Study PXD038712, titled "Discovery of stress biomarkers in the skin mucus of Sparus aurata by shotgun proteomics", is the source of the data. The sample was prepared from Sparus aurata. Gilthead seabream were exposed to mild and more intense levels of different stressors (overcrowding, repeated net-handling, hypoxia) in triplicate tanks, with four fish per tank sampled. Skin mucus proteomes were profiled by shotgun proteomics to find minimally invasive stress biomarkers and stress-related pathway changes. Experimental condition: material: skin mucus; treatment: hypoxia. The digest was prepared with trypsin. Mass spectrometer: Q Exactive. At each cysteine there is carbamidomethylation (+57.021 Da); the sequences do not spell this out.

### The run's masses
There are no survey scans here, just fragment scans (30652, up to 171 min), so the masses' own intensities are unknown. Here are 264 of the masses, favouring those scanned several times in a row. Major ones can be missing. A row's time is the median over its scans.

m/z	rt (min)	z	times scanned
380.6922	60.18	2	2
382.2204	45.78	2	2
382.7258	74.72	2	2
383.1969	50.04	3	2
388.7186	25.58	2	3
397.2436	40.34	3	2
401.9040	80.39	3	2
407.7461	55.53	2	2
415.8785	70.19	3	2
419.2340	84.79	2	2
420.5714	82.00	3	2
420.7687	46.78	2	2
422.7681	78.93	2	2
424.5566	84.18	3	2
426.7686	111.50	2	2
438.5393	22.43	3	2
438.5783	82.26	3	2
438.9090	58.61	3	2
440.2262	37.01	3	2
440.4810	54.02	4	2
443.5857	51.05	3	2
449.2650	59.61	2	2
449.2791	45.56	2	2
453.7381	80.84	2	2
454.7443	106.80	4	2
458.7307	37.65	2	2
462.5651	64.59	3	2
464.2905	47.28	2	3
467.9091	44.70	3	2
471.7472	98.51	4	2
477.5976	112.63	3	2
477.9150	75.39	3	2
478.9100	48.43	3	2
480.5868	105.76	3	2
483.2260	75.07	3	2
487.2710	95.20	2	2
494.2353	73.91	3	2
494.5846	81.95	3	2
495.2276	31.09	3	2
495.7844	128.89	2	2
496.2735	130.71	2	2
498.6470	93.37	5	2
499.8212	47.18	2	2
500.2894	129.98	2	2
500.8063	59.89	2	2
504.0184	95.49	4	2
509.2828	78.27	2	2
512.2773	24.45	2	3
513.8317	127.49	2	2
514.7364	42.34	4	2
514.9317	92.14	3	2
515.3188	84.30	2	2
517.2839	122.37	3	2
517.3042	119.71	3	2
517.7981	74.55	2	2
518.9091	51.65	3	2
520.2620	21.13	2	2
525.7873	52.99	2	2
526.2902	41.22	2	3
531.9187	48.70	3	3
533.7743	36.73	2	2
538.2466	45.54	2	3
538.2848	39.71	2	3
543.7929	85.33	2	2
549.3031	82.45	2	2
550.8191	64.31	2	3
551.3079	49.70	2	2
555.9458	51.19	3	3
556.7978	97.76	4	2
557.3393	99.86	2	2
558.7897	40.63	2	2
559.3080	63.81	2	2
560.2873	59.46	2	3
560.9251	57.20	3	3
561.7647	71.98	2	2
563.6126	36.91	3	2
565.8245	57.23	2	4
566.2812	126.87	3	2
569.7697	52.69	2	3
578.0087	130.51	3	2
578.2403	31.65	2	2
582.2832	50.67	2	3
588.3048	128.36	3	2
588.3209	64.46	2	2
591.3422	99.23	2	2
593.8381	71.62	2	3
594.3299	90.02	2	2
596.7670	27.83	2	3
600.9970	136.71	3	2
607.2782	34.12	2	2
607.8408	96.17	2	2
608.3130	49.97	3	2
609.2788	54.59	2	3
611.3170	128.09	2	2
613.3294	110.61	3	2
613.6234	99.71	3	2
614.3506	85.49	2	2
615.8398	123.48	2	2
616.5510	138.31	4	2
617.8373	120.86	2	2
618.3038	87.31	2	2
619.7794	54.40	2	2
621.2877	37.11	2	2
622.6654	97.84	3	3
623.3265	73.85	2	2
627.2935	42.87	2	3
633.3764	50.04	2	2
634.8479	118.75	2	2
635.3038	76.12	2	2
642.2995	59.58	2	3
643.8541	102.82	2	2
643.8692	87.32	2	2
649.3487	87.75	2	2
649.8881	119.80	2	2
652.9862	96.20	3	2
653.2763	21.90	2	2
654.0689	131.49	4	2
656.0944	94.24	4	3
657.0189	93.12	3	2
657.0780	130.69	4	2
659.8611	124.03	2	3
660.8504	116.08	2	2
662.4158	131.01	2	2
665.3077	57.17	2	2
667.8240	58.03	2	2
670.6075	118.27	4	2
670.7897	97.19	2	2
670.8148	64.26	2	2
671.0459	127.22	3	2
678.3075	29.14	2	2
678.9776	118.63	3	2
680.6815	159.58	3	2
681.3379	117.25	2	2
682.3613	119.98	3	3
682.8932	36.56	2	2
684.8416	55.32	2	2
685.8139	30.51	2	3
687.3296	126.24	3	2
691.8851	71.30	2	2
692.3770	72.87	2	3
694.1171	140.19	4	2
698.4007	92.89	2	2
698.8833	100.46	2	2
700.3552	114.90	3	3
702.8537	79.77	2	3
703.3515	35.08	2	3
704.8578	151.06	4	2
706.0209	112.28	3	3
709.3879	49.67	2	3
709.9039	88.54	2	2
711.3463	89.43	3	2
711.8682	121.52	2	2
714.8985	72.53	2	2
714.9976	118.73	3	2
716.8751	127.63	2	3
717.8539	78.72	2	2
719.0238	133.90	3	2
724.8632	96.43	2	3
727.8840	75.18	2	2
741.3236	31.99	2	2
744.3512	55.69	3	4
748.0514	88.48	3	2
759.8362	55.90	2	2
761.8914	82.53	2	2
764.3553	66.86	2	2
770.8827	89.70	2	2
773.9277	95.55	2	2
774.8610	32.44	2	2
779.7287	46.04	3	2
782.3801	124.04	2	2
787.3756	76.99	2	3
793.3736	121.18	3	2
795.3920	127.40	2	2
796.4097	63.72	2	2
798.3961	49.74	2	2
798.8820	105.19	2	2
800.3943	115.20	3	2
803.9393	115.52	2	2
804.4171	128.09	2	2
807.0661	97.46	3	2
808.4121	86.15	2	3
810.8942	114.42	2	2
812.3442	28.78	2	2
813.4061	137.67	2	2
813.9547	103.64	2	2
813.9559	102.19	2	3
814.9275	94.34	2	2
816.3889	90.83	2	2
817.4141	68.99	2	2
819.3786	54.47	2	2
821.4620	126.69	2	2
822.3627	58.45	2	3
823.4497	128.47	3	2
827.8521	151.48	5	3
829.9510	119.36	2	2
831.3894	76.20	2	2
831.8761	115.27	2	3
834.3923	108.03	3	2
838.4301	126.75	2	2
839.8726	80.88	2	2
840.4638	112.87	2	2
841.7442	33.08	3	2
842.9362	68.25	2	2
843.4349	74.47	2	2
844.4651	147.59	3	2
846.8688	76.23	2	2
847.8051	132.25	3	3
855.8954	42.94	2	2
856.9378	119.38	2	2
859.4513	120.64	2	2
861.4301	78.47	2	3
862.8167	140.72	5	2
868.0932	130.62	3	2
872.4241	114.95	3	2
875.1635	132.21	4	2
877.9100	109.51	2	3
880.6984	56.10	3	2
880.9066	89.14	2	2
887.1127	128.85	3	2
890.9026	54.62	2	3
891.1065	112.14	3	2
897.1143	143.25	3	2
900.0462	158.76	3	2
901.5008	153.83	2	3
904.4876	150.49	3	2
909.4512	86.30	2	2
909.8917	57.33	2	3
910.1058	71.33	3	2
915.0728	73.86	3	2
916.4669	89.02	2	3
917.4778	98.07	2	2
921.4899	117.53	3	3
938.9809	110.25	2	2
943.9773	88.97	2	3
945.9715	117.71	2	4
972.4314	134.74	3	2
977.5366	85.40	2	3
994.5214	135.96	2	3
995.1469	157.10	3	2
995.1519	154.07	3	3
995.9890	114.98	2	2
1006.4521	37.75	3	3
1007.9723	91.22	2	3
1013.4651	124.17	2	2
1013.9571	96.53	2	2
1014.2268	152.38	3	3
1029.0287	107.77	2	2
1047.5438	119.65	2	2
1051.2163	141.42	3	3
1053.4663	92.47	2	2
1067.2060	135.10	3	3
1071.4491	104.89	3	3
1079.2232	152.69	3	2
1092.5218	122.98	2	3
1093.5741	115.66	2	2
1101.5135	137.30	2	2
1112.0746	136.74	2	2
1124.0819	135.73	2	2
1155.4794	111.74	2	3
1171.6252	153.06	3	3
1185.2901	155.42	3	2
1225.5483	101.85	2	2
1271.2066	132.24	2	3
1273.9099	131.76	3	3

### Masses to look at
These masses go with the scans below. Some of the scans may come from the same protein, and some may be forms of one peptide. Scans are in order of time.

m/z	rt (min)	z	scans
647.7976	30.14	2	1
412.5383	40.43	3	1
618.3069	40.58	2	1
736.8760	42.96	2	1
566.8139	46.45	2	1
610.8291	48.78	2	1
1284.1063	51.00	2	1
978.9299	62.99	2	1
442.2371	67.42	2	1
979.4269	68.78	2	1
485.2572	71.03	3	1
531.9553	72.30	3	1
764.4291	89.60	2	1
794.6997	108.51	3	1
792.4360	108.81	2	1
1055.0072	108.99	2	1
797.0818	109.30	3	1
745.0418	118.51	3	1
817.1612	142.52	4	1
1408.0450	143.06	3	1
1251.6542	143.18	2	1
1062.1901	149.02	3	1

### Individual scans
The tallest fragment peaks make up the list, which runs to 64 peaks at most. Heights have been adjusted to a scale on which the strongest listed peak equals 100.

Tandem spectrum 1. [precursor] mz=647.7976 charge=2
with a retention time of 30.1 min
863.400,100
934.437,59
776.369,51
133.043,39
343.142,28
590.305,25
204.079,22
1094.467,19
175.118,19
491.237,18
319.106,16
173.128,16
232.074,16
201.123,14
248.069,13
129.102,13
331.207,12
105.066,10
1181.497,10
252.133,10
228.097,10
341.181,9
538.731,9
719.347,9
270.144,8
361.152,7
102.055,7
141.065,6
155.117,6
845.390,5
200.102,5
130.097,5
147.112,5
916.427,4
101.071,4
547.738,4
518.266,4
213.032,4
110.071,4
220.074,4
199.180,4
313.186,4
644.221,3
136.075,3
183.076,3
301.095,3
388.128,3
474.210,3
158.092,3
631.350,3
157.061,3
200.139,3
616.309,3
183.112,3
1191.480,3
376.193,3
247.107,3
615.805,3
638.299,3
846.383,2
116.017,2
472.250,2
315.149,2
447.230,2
Fragment assignments:
  175.118 y1
  331.207 y3
  491.237 y4
  590.305 y5
  719.347 y6
  776.369 y7
  863.400 y8
  934.437 y9
  1094.467 y10
  547.738 y10²⁺
  1181.497 y11
  201.123 b2
  361.152 b3
  158.092 y1-NH3
  474.210 y4-NH3
  845.390 y8-H2O
  916.427 y9-H2O
  538.731 y10-H2O²⁺
  183.112 b2-H2O
  343.142 b3-H2O
  173.128 a2
  204.079 internal-CA-CO
  220.074 internal-SC-CO
  232.074 internal-CA
  248.069 internal-SC
  301.095 internal-SCA-H2O
  319.106 internal-SCA
  102.055 Imm-E
  133.043 Imm-C(cam)
Top candidate: LSCASGEVCGVR
P(correct): 99%
Other possibilities: n/a

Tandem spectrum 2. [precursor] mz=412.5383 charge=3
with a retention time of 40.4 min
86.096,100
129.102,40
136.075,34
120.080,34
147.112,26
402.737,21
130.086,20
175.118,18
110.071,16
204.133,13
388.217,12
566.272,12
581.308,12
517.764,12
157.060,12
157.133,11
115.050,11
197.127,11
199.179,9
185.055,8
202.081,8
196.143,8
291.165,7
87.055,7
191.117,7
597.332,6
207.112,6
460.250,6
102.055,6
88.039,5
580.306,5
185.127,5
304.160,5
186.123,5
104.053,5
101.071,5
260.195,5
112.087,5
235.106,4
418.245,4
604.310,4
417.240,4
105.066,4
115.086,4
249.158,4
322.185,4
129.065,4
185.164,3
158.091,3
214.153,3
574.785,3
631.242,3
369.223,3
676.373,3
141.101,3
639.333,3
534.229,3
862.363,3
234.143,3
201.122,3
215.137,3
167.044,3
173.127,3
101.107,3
Fragment assignments:
  147.112 y1
  204.133 y2
  291.165 y3
  388.217 y4
  402.737 y7²⁺
  460.250 y8²⁺
  517.764 y9²⁺
  574.785 y10²⁺
  202.081 b2
  129.102 y1-H2O
  130.086 y1-NH3
  186.123 y2-H2O
  566.272 y10-NH3²⁺
  185.055 b2-NH3
  534.229 internal-DDFR
  86.096 Imm-L/I
  87.055 Imm-N
  88.039 Imm-D
  101.107 Imm-K
  112.087 Imm-R-NH3
  120.080 Imm-F
Top candidate: SNDDFRLPSGK
P(correct): 99%
Other possibilities: n/a

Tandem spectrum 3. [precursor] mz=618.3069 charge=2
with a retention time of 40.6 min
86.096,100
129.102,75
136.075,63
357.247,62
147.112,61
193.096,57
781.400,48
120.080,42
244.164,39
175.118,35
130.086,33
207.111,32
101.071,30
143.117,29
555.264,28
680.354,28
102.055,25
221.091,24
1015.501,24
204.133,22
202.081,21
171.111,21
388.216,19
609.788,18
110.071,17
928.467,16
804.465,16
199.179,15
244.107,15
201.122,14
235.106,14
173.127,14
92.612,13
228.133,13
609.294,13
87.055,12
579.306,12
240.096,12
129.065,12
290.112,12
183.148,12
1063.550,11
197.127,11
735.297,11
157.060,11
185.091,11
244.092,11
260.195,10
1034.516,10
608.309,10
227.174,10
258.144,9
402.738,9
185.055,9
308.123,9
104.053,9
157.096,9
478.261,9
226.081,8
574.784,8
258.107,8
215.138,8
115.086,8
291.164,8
Same neutral mass as scan 2, at another charge and at about the same time. Recurring here: scan 2's b2, y1, y2, y3, y4, y7²⁺ and y10²⁺.
Fragment assignments:
  147.112 y1
  204.133 y2
  291.164 y3
  388.216 y4
  804.465 y7
  402.738 y7²⁺
  1034.516 y9
  574.784 y10²⁺
  202.081 b2
  735.297 b6
  129.102 y1-H2O
  130.086 y1-NH3
  185.055 b2-NH3
  609.294 p-H2O²⁺
  609.788 p-NH3²⁺
  86.096 Imm-L/I
  87.055 Imm-N
  120.080 Imm-F
Top candidate: SNDDFRLPSGK
P(correct): 99%
Other possibilities: n/a

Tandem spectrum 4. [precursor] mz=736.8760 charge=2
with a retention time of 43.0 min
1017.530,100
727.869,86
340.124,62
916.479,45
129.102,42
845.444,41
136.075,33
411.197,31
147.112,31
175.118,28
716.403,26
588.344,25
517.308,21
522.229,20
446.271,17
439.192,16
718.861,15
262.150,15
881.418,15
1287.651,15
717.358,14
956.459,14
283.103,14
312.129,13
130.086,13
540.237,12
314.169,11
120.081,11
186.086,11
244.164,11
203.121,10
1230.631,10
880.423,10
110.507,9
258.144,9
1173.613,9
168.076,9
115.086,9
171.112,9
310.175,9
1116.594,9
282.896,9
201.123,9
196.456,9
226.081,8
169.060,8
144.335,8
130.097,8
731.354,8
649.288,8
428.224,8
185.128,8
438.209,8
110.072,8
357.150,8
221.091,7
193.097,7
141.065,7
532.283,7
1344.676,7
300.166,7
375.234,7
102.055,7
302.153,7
Fragment assignments:
  175.118 y1
  262.150 y2
  375.234 y3
  446.271 y4
  517.308 y5
  588.344 y6
  716.403 y7
  845.444 y8
  916.479 y9
  1017.530 y10
  1116.594 y11
  1173.613 y12
  1230.631 y13
  1287.651 y14
  1344.676 y15
  186.086 b2
  357.150 b5
  168.076 b2-H2O
  169.060 b2-NH3
  226.081 b3-NH3
  283.103 b4-NH3
  340.124 b5-NH3
  438.209 b6-H2O
  439.192 b6-NH3
  540.237 b7-NH3
  727.869 p-H2O²⁺
  185.128 internal-AL
  201.123 internal-VT
  258.144 internal-GVT
  102.055 Imm-E
Top candidate: QGGGGVTAEQAAALSR
P(correct): 99%
Other possibilities: n/a

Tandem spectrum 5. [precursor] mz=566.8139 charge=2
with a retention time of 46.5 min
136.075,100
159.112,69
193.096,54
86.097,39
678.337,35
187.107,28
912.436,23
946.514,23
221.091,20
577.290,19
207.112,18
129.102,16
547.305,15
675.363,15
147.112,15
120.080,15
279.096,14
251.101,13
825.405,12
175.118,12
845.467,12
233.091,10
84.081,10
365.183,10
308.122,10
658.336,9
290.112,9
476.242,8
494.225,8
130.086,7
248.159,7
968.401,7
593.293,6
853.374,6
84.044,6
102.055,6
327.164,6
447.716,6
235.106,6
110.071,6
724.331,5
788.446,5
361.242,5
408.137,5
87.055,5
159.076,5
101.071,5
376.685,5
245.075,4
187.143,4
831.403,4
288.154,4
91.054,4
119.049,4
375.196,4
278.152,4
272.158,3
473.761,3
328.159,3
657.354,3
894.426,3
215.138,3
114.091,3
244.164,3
Fragment assignments:
  147.112 y1
  248.159 y2
  361.242 y3
  547.305 y5
  675.363 y6
  788.446 y7
  845.467 y8
  946.514 y9
  473.761 y9²⁺
  187.107 b2
  288.154 b3
  129.102 y1-H2O
  130.086 y1-NH3
  657.354 y6-H2O
  658.336 y6-NH3
  327.164 b4-H2O
  159.112 a2
  272.158 internal-TGI
  84.044 Imm-E-H2O
  84.081 Imm-K-NH3
  86.097 Imm-L/I
  101.071 Imm-Q
  102.055 Imm-E
Top candidate: SVTGIQGELTK
P(correct): 99%
Other possibilities: n/a
Probable second peptide in the scan: GYSFTTTAER, charge 2, m/z 566.77; its peaks: y1 175.118, b2 221.091, b3 308.122, y3 375.196, y4 476.242, y5 577.290, y6 678.337, y7 825.405, y8 912.436

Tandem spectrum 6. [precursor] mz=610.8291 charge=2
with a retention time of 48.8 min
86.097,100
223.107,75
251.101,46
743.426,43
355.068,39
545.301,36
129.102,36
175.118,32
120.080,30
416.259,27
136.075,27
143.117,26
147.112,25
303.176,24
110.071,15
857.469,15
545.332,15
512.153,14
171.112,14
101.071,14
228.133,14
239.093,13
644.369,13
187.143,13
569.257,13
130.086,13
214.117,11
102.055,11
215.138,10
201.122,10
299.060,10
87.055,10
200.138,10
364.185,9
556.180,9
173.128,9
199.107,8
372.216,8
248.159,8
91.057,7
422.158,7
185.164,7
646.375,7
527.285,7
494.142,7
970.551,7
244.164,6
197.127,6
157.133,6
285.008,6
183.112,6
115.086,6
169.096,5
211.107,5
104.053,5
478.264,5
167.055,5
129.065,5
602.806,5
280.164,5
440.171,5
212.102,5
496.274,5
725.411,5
Fragment assignments:
  147.112 y1
  248.159 y2
  545.332 y5
  646.375 y6
  743.426 y7
  372.216 y7²⁺
  857.469 y8
  970.551 y9
  251.101 b2
  364.185 b3
  129.102 y1-H2O
  130.086 y1-NH3
  725.411 y7-H2O
  223.107 a2
  171.112 internal-PT-CO
  173.128 internal-TV-CO
  183.112 internal-TV-H2O
  199.107 internal-PT
  200.138 internal-LN-CO
  201.122 internal-TV
  212.102 internal-NP
  228.133 internal-LN
  496.274 internal-PTPTV
  86.097 Imm-L/I
  87.055 Imm-N
  136.075 Imm-Y
Top candidate: SYLNPTPTVTK
P(correct): 99%
Other possibilities: n/a

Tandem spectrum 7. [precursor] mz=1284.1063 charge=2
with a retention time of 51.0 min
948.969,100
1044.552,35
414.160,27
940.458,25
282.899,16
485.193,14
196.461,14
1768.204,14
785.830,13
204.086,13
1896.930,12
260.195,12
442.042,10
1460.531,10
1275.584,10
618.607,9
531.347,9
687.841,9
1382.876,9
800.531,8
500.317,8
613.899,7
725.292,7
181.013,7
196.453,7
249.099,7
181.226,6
Fragment assignments:
  260.195 y2
  531.347 y5
  1044.552 y10
  1896.930 y18
  948.969 y18²⁺
  414.160 b4
  485.193 b5
  940.458 y18-NH3²⁺
  1275.584 p-NH3²⁺
Top candidate: [Acetyl]-ADQGAADPGNNNNNKPEASEGTIIK
P(correct): 90%
Other possibilities: n/a

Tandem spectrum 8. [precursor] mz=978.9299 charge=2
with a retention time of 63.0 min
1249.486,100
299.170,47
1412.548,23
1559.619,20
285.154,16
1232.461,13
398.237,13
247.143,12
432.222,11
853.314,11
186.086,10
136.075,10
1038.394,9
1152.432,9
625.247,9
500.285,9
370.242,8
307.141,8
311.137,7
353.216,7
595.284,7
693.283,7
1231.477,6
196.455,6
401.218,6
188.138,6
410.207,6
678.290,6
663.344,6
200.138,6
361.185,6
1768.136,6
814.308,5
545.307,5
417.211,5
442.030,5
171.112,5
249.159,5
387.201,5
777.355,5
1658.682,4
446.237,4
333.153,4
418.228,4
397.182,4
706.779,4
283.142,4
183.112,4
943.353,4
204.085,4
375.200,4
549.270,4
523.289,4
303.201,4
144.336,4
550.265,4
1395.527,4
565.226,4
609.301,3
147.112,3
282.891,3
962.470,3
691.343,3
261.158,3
Fragment assignments:
  147.112 y1
  307.141 y2
  565.226 y4
  693.283 y5
  853.314 y6
  1038.394 y8
  1152.432 y9
  1249.486 y10
  625.247 y10²⁺
  1412.548 y11
  706.779 y11²⁺
  1559.619 y12
  1658.682 y13
  171.112 b2
  299.170 b3
  398.237 b4
  545.307 b5
  1231.477 y10-H2O
  1232.461 y10-NH3
  1395.527 y11-NH3
  691.343 b6-NH3
  370.242 a4
  186.086 internal-GQ
  247.143 internal-VF
  283.142 internal-FY-CO
  285.154 internal-GQV
  311.137 internal-FY
  375.200 internal-QVF
  397.182 internal-PNGQ
  410.207 internal-VFY
  432.222 internal-GQVF
  136.075 Imm-Y
Top candidate: IGQVFYPNGQCQEECK
P(correct): 99%
Other possibilities: n/a

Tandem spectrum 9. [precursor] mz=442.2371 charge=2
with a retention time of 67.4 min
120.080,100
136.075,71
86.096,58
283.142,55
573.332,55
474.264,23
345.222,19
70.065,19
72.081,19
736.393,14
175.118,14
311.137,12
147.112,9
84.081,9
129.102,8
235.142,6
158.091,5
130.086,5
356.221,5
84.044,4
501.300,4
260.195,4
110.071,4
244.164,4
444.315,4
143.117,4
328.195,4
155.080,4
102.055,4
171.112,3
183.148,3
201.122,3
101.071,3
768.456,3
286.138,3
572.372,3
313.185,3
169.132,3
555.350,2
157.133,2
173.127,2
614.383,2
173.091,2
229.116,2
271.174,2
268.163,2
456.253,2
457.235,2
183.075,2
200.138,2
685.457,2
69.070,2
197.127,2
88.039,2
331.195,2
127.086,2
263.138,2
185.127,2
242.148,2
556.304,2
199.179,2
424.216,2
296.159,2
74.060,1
Fragment assignments:
  175.118 y1
  345.222 y3
  474.264 y4
  573.332 y5
  736.393 y6
  311.137 b2
  158.091 y1-NH3
  271.174 y2-NH3
  328.195 y3-NH3
  456.253 y4-H2O
  457.235 y4-NH3
  556.304 y5-NH3
  283.142 a2
  143.117 internal-GL-CO
  171.112 internal-GL
  201.122 internal-VE-CO
  229.116 internal-VE
  235.142 internal-YV-CO
  263.138 internal-YV
  286.138 internal-VEG
  72.081 Imm-V
  84.044 Imm-E-H2O
  86.096 Imm-L/I
  102.055 Imm-E
  120.080 Imm-F
  136.075 Imm-Y
Top candidate: FYVEGLR
P(correct): 99%
Other possibilities: n/a

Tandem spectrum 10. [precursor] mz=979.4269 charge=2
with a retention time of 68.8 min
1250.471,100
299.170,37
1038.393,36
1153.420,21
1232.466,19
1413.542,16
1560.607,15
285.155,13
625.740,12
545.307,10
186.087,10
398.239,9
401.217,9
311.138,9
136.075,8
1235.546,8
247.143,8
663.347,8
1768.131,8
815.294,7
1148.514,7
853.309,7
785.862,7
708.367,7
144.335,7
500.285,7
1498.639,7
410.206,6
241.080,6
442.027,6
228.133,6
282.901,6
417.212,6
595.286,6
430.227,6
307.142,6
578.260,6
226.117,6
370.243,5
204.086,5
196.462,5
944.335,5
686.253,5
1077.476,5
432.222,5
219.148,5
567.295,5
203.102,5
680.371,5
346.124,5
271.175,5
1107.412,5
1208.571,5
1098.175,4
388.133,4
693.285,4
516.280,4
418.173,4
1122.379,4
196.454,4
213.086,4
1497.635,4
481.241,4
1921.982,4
Compared with scan 8, the neutral mass is about 0.99 Da heavier. Shared peaks include scan 8's b3, b4, b5, y2, y5, y6 and y8. Shifted by that mass, divided by the ion's charge: scan 8's y9 to 1153.420, y10 to 1250.471, y10²⁺ to 625.740, y11 to 1413.542, y12 to 1560.607.
Fragment assignments:
  307.142 y2
  693.285 y5
  853.309 y6
  1038.393 y8
  1153.420 y9
  1250.471 y10
  625.740 y10²⁺
  1413.542 y11
  1560.607 y12
  299.170 b3
  398.239 b4
  545.307 b5
  708.367 b6
  418.173 y3-H2O
  1232.466 y10-H2O
  271.175 a3
  370.243 a4
  680.371 a6
  186.087 internal-GQ
  213.086 internal-PN[Deamidated]
  219.148 internal-VF-CO
  228.133 internal-QV
  247.143 internal-VF
  285.155 internal-GQV
  311.138 internal-FY
  410.206 internal-VFY
  432.222 internal-GQVF
  686.253 internal-PN[Deamidated]GQCQ
  136.075 Imm-Y
Top candidate: IGQVFYPN[Deamidated]GQCQEECK
P(correct): 99%
Other possibilities: n/a

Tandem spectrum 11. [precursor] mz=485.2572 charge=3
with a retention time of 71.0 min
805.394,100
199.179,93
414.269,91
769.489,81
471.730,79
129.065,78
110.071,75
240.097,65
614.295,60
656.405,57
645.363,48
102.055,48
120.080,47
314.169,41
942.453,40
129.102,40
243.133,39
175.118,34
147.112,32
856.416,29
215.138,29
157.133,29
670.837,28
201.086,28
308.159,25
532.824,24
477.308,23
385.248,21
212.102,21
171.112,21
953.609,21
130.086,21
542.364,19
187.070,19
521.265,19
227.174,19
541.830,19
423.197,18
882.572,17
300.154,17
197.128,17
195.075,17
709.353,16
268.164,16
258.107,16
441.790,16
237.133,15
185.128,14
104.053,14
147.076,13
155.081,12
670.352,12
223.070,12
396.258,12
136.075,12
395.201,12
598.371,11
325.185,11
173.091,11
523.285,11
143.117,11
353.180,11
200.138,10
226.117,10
Fragment assignments:
  175.118 y1
  645.363 y6
  805.394 y7
  942.453 y8
  471.730 y8²⁺
  521.265 y9²⁺
  614.295 y11²⁺
  670.837 y12²⁺
  227.174 b2
  325.185 b6²⁺
  199.179 a2
  300.154 internal-LGE
  423.197 internal-GEVH
  102.055 Imm-E
  110.071 Imm-H
Top candidate: LLGEVHCGSNVLR
P(correct): 99%
Other possibilities: n/a
Probable second peptide in the scan: EQIEAILNKPGLK, charge 3, m/z 484.95; its peaks: y1 147.112, b2 258.107, y4 414.269, y5 542.364, y6 656.405, y7 769.489, y8 882.572, y9 953.609

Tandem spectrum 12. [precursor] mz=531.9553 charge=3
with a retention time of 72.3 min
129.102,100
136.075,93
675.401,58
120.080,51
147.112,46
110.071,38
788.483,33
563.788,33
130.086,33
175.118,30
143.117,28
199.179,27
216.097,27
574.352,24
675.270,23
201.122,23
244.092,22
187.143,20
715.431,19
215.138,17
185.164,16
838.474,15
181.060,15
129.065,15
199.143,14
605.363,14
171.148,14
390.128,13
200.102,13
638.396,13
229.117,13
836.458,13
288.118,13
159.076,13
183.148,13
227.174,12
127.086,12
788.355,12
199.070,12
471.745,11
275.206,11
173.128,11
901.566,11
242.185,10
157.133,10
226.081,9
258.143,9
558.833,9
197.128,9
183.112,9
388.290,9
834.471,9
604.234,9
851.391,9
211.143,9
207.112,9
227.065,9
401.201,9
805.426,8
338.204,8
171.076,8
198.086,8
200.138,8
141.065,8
Fragment assignments:
  147.112 y1
  275.206 y2
  388.290 y3
  574.352 y5
  675.401 y6
  338.204 y6²⁺
  788.483 y7
  901.566 y8
  558.833 y11²⁺
  244.092 b2
  129.102 y1-H2O
  130.086 y1-NH3
  226.081 b2-H2O
  227.065 b2-NH3
  390.128 b3-NH3
  604.234 b6-H2O
  675.270 b7-H2O
  788.355 b8-H2O
  216.097 a2
  288.118 internal-TGE
  401.201 internal-LTGE
  136.075 Imm-Y
Top candidate: QDYASGALLTGELKK
P(correct): 99%
Other possibilities: n/a

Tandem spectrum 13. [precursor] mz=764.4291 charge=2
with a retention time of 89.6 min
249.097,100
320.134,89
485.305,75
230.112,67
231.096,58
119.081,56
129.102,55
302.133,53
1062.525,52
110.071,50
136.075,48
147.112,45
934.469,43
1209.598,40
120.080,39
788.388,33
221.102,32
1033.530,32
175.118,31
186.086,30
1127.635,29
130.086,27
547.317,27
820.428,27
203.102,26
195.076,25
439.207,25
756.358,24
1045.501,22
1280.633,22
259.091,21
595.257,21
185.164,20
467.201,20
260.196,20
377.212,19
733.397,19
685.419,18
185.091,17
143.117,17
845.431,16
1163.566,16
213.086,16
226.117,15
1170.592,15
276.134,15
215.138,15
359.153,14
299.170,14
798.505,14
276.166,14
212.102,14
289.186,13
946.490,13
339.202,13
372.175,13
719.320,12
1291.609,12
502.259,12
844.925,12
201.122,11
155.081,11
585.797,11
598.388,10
Fragment assignments:
  147.112 y1
  260.196 y2
  485.305 y4
  598.388 y5
  685.419 y6
  798.505 y7
  1127.635 y10
  231.096 b2
  302.133 b3
  129.102 y1-H2O
  130.086 y1-NH3
  213.086 b2-H2O
  203.102 a2
  339.202 internal-LPQ
Top candidate: TEAVSNQISLPQLK
P(correct): 90%
Other possibilities: n/a

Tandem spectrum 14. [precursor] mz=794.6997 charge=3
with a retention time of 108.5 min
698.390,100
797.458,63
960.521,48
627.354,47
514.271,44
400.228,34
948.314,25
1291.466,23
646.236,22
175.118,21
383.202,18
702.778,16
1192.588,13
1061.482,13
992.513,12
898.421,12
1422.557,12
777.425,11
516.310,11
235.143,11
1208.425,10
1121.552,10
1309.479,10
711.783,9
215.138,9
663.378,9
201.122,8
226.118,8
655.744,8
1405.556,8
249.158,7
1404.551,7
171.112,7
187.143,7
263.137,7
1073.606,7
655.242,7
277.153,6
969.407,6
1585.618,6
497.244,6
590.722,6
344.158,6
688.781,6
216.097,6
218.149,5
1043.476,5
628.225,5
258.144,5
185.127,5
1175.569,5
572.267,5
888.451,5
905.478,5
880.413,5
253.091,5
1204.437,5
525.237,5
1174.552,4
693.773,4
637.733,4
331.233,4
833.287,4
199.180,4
Fragment assignments:
  175.118 y1
  400.228 y3
  514.271 y4
  627.354 y5
  698.390 y6
  797.458 y7
  960.521 y8
  1073.606 y9
  833.287 b7
  948.314 b8
  1208.425 b10
  1309.479 b11
  655.242 b11²⁺
  1422.557 b12
  711.783 b12²⁺
  1585.618 b13
  383.202 y3-NH3
  497.244 y4-NH3
  1291.466 b11-H2O
  646.236 b11-H2O²⁺
  1404.551 b12-H2O
  702.778 b12-H2O²⁺
  171.112 internal-VA
  185.127 internal-AL
  187.143 internal-TL-CO
  215.138 internal-TL
  226.118 internal-PQ
  235.143 internal-YV-CO
  249.158 internal-LY-CO
  253.091 internal-HD
  263.137 internal-YV
  277.153 internal-LY
  655.744 b11²⁺ M+1
  1405.556 b12-H2O M+1
Top candidate: SSTCMEHDPYTLYVALNPQR
P(correct): 99%
Other possibilities: n/a

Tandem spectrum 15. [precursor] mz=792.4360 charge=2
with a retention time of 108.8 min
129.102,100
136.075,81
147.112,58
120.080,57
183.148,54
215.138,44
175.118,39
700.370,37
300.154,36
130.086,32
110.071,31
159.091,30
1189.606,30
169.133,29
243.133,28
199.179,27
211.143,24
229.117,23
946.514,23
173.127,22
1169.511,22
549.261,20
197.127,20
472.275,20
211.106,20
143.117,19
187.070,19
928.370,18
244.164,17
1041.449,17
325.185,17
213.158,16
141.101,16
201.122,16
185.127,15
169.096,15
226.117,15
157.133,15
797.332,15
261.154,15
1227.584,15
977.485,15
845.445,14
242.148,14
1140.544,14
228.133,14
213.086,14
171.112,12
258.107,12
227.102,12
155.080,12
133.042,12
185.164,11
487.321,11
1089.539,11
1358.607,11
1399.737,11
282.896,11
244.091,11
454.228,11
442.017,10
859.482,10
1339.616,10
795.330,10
Fragment assignments:
  147.112 y1
  261.154 y2
  487.321 y4
  859.482 y8
  946.514 y9
  1189.606 y11
  1399.737 y13
  700.370 y13²⁺
  185.127 b2
  129.102 y1-H2O
  130.086 y1-NH3
  157.133 a2
Top candidate: LAPLNESGVSELLNK
P(correct): 99%
Other possibilities: n/a

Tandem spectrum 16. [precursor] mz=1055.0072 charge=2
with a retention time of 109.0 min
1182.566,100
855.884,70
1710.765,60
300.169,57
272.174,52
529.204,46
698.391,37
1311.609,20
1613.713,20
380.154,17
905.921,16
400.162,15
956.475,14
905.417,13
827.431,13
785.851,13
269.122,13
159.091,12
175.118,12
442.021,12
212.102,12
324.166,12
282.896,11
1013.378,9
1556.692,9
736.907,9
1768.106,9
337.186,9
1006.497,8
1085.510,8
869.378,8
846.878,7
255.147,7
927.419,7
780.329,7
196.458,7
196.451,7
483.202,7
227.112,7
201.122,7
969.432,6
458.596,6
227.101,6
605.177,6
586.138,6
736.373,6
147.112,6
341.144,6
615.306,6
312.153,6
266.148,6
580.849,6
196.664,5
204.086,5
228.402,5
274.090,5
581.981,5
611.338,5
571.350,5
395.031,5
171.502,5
Fragment assignments:
  175.118 y1
  698.391 y7
  827.431 y8
  956.475 y9
  1085.510 y10
  1182.566 y11
  1311.609 y12
  1556.692 y15
  1613.713 y16
  1710.765 y17
  855.884 y17²⁺
  905.417 y18²⁺
  300.169 b2
  846.878 y17-H2O²⁺
  272.174 a2
  212.102 internal-PN
  227.101 internal-EP
  269.122 internal-PGGG
  341.144 internal-EPN
  400.162 internal-PGGGM
  529.204 internal-PGGGME
  159.091 Imm-W
  905.921 y18²⁺ M+1
Top candidate: WIVPGGGMEPEEEPNVAAAR
P(correct): 99%
Other possibilities: n/a

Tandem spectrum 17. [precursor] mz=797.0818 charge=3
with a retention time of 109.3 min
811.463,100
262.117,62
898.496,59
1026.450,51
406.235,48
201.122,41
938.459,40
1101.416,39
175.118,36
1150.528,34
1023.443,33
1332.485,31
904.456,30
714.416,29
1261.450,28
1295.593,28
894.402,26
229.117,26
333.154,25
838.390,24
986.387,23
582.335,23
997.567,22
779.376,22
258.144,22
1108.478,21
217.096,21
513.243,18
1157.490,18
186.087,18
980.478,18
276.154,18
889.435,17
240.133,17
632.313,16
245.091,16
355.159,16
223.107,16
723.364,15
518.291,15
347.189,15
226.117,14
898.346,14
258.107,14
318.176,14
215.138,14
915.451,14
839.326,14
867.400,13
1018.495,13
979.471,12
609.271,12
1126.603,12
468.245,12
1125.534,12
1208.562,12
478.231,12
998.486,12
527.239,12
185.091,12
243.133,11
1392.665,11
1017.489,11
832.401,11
Fragment assignments:
  318.176 y3
  518.291 y5
  714.416 y7
  811.463 y8
  406.235 y8²⁺
  898.496 y9
  997.567 y10
  1126.603 y11
  832.401 b8
  979.471 b9
  1150.528 b11
  632.313 b12²⁺
  1392.665 b13
  226.117 b2-H2O
Top candidate: KDVSSLDSFGNLEVSPPVTVNGK
P(correct): 90%
Other possibilities: n/a
Probable second peptide in the scan: QKWEQGQADYMGMDSFDNIK, charge 3, m/z 797.68; its peaks: y6 723.364, y7 838.390, y9 1026.450, y10 1157.490

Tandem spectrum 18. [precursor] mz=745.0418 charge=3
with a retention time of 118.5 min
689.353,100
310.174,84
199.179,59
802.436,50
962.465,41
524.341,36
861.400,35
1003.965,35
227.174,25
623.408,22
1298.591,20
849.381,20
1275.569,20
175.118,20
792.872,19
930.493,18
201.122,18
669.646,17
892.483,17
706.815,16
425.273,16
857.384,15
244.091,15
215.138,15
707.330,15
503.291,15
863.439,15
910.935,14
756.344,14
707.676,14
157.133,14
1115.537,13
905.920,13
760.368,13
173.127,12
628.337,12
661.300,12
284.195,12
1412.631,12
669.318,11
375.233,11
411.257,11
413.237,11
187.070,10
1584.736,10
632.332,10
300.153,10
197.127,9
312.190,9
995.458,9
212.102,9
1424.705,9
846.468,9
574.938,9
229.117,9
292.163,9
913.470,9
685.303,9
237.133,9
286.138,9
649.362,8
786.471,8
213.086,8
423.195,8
Against scan 11, this peptide measures about 779.35 Da heavier. Shared peaks include that scan's b2. Shifted by that mass, divided by the ion's charge: scan 11's y6 to 1424.705 (y12 here), y7 to 1584.736 (y13 here), y8²⁺ to 861.400 (y14²⁺ here), y9²⁺ to 910.935 (y15²⁺ here), y11²⁺ to 1003.965 (y17²⁺ here).
Fragment assignments:
  310.174 y2
  669.318 y5
  1424.705 y12
  1584.736 y13
  792.872 y13²⁺
  861.400 y14²⁺
  910.935 y15²⁺
  1003.965 y17²⁺
  669.646 y17³⁺
  227.174 b2
  284.195 b3
  413.237 b4
  649.362 b6
  962.465 b17²⁺
  292.163 y2-H2O
  995.458 y17-NH3²⁺
  199.179 a2
  286.138 internal-GEV
  300.153 internal-LGE
  423.195 internal-GEVH
Top candidate: LLGEVHCGSNVLREPFDYK
P(correct): 90%
Other possibilities: n/a

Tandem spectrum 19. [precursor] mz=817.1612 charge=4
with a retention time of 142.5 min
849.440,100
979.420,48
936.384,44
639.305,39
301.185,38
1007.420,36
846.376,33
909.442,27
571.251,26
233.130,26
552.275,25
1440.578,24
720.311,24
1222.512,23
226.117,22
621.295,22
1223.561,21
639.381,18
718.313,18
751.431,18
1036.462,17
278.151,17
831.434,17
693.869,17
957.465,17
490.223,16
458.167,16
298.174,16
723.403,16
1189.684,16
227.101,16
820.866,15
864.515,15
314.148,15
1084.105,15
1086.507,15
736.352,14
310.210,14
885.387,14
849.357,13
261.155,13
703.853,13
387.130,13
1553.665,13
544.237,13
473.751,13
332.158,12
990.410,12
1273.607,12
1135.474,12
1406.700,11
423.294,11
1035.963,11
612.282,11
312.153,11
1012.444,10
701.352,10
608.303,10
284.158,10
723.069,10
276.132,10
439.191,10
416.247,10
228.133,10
Fragment assignments:
  261.155 y2
  490.223 y4
  720.311 y6
  849.357 y7
  936.384 y8
  1007.420 y9
  1135.474 y10
  1222.512 y11
  1440.578 y13
  1553.665 y14
  439.191 b4
  552.275 b5
  639.305 b6
  736.352 b7
  849.440 b8
  473.751 b9²⁺
  621.295 b6-H2O
  831.434 b8-H2O
  284.158 internal-SPV
  298.174 internal-LSP
  310.210 internal-PVL
  423.294 internal-PVLL
Top candidate: ETAHLSPIPLSGSPVLLISMSQASETENDNK
P(correct): 99%
Other possibilities: n/a

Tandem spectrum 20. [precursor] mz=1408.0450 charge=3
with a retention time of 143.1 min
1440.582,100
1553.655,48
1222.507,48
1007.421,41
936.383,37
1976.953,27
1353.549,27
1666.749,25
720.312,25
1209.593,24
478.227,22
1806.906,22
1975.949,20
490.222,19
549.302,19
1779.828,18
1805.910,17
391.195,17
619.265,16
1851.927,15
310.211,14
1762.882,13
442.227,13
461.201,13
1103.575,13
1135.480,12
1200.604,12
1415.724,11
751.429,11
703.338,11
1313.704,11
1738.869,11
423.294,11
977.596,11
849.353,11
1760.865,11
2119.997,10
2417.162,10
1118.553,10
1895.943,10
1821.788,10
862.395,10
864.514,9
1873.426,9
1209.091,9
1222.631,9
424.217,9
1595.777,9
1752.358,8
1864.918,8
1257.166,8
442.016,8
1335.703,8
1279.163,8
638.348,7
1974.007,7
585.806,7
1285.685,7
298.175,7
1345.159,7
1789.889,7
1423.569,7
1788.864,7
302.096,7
Fragment assignments:
  490.222 y4
  619.265 y5
  720.312 y6
  849.353 y7
  936.383 y8
  1007.421 y9
  1135.480 y10
  1222.507 y11
  1353.549 y12
  1440.582 y13
  1553.655 y14
  1666.749 y15
  1779.828 y16
  1975.949 y18
  2119.997 y20
  2417.162 y23
  1209.091 y23²⁺
  391.195 b3
  478.227 b4
  703.338 b6
  461.201 b4-NH3
  298.175 internal-ISP
  310.211 internal-PVL
  423.294 internal-PVLL
  442.227 internal-PLSGS
  1209.593 y23²⁺ M+1
  1976.953 y18 M+1
Top candidate: YNISPQPRETAHLSPIPLSGSPVLLISMSQASETENDNK isolated at M+1
P(correct): 65%
Other possibilities: YNISPQ[Deamidated]PRETAHLSPIPLSGSPVLLISMSQASETENDNK, 30%

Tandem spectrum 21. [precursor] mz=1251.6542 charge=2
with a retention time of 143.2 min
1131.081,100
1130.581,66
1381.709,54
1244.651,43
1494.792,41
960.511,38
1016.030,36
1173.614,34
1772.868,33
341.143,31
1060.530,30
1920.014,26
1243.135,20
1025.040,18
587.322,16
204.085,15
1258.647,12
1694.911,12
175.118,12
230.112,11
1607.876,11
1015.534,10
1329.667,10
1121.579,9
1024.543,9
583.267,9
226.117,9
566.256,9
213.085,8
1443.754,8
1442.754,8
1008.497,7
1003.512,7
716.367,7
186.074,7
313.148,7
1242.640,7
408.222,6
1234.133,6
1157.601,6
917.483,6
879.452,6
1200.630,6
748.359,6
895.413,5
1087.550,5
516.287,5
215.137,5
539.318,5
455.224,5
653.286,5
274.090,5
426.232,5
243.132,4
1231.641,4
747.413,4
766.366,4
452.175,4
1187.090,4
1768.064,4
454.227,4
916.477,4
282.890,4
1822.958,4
Fragment assignments:
  175.118 y1
  516.287 y4
  587.322 y5
  716.367 y6
  916.477 y8
  1003.512 y9
  1060.530 y10
  1173.614 y11
  1244.651 y12
  1381.709 y13
  1494.792 y14
  1607.876 y15
  1694.911 y16
  1822.958 y17
  1920.014 y18
  960.511 y18²⁺
  1024.543 y19²⁺
  1130.581 y21²⁺
  243.132 b2
  583.267 b5
  895.413 b8
  1008.497 b9
  1121.579 b10
  1258.647 b11
  1329.667 b12
  1442.754 b13
  1015.534 y19-H2O²⁺
  1016.030 y19-NH3²⁺
  215.137 a2
  1242.640 p-H2O²⁺
  1243.135 p-NH3²⁺
  213.085 internal-PD
  226.117 internal-QP
  313.148 internal-PQS
  341.143 internal-PDQ
  426.232 internal-PQSI
  539.318 internal-PQSII
  566.256 internal-PDQPQ
  653.286 internal-PDQPQS
  1025.040 y19²⁺ M+1
  1131.081 y21²⁺ M+1
  1443.754 b13 M+1
Top candidate: LEPDQPQSIIHALGSSLEANLNR
P(correct): 99%
Other possibilities: n/a

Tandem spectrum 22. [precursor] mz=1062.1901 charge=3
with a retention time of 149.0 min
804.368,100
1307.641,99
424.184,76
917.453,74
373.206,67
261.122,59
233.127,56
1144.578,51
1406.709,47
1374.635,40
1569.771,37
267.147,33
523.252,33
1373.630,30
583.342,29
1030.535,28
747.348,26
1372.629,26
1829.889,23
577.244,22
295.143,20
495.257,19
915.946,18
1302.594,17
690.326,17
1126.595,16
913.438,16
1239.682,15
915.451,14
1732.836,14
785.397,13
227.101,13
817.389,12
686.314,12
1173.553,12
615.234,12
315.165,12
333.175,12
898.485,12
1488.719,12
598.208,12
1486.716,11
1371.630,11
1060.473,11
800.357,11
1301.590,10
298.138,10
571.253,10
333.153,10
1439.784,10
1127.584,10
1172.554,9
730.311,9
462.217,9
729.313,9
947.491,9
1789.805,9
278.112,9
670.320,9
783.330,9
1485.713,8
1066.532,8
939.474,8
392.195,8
Fragment assignments:
  373.206 y3
  583.342 y5
  785.397 y7
  898.485 y8
  1126.595 y10
  1239.682 y11
  1439.784 y13
  615.234 b6
  598.208 b6-NH3
Top candidate: GDNDNVFGDTPTPAENVSILDILSDPIPEK isolated at M+2
P(correct): 85%
Other possibilities: anything else, 15%

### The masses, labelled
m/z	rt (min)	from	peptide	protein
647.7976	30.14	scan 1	LSCASGEVCGVR	FCGBP
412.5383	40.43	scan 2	SNDDFRLPSGK	FCGBP
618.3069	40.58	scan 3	SNDDFRLPSGK	FCGBP
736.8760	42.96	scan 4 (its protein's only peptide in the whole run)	QGGGGVTAEQAAALSR	COMMD1 (rests on one peptide)
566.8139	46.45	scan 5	SVTGIQGELTK	CAVIN1
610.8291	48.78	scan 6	SYLNPTPTVTK	RHOG
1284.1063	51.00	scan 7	[Acetyl]-ADQGAADPGNNNNNKPEASEGTIIK	UBQLN4
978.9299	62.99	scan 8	IGQVFYPNGQCQEECK	FCGBP
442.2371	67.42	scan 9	FYVEGLR	PADI1
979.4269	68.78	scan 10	IGQVFYPN[Deamidated]GQCQEECK	FCGBP
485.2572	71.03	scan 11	LLGEVHCGSNVLR	PADI1
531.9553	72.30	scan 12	QDYASGALLTGELKK	WARS1
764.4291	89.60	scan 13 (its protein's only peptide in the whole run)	TEAVSNQISLPQLK	COMMD9 (rests on one peptide)
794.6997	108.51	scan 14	SSTCMEHDPYTLYVALNPQR	GANAB
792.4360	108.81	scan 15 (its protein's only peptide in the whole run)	LAPLNESGVSELLNK	LZTFL1 (rests on one peptide)
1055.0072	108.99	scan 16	WIVPGGGMEPEEEPNVAAAR	NUDT3
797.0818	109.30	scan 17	KDVSSLDSFGNLEVSPPVTVNGK	PADI1
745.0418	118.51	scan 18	LLGEVHCGSNVLREPFDYK	PADI1
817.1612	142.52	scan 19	ETAHLSPIPLSGSPVLLISMSQASETENDNK	PADI1
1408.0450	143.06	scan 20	YNISPQPRETAHLSPIPLSGSPVLLISMSQASETENDNK isolated at M+1 (uncertain)	PADI1
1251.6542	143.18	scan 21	LEPDQPQSIIHALGSSLEANLNR	PADI1
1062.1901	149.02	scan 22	GDNDNVFGDTPTPAENVSILDILSDPIPEK isolated at M+2	pitpnc1b

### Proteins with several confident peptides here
- Scans 1, 2, 3, 8 and 10: 3 peptides of Fc gamma binding protein (FCGBP, A0A671TVG4). These scans cover residues 1144-1159, 2536-2546 and 2752-2763 of its 2948 residues.
- Scans 9, 11, 17, 18, 19, 20 and 21: 7 peptides of protein-arginine deiminase (PADI1, A0A671YIK1). These scans cover residues 30-52, 71-109, 277-283, 427-449 and 672-690 of its 696 residues.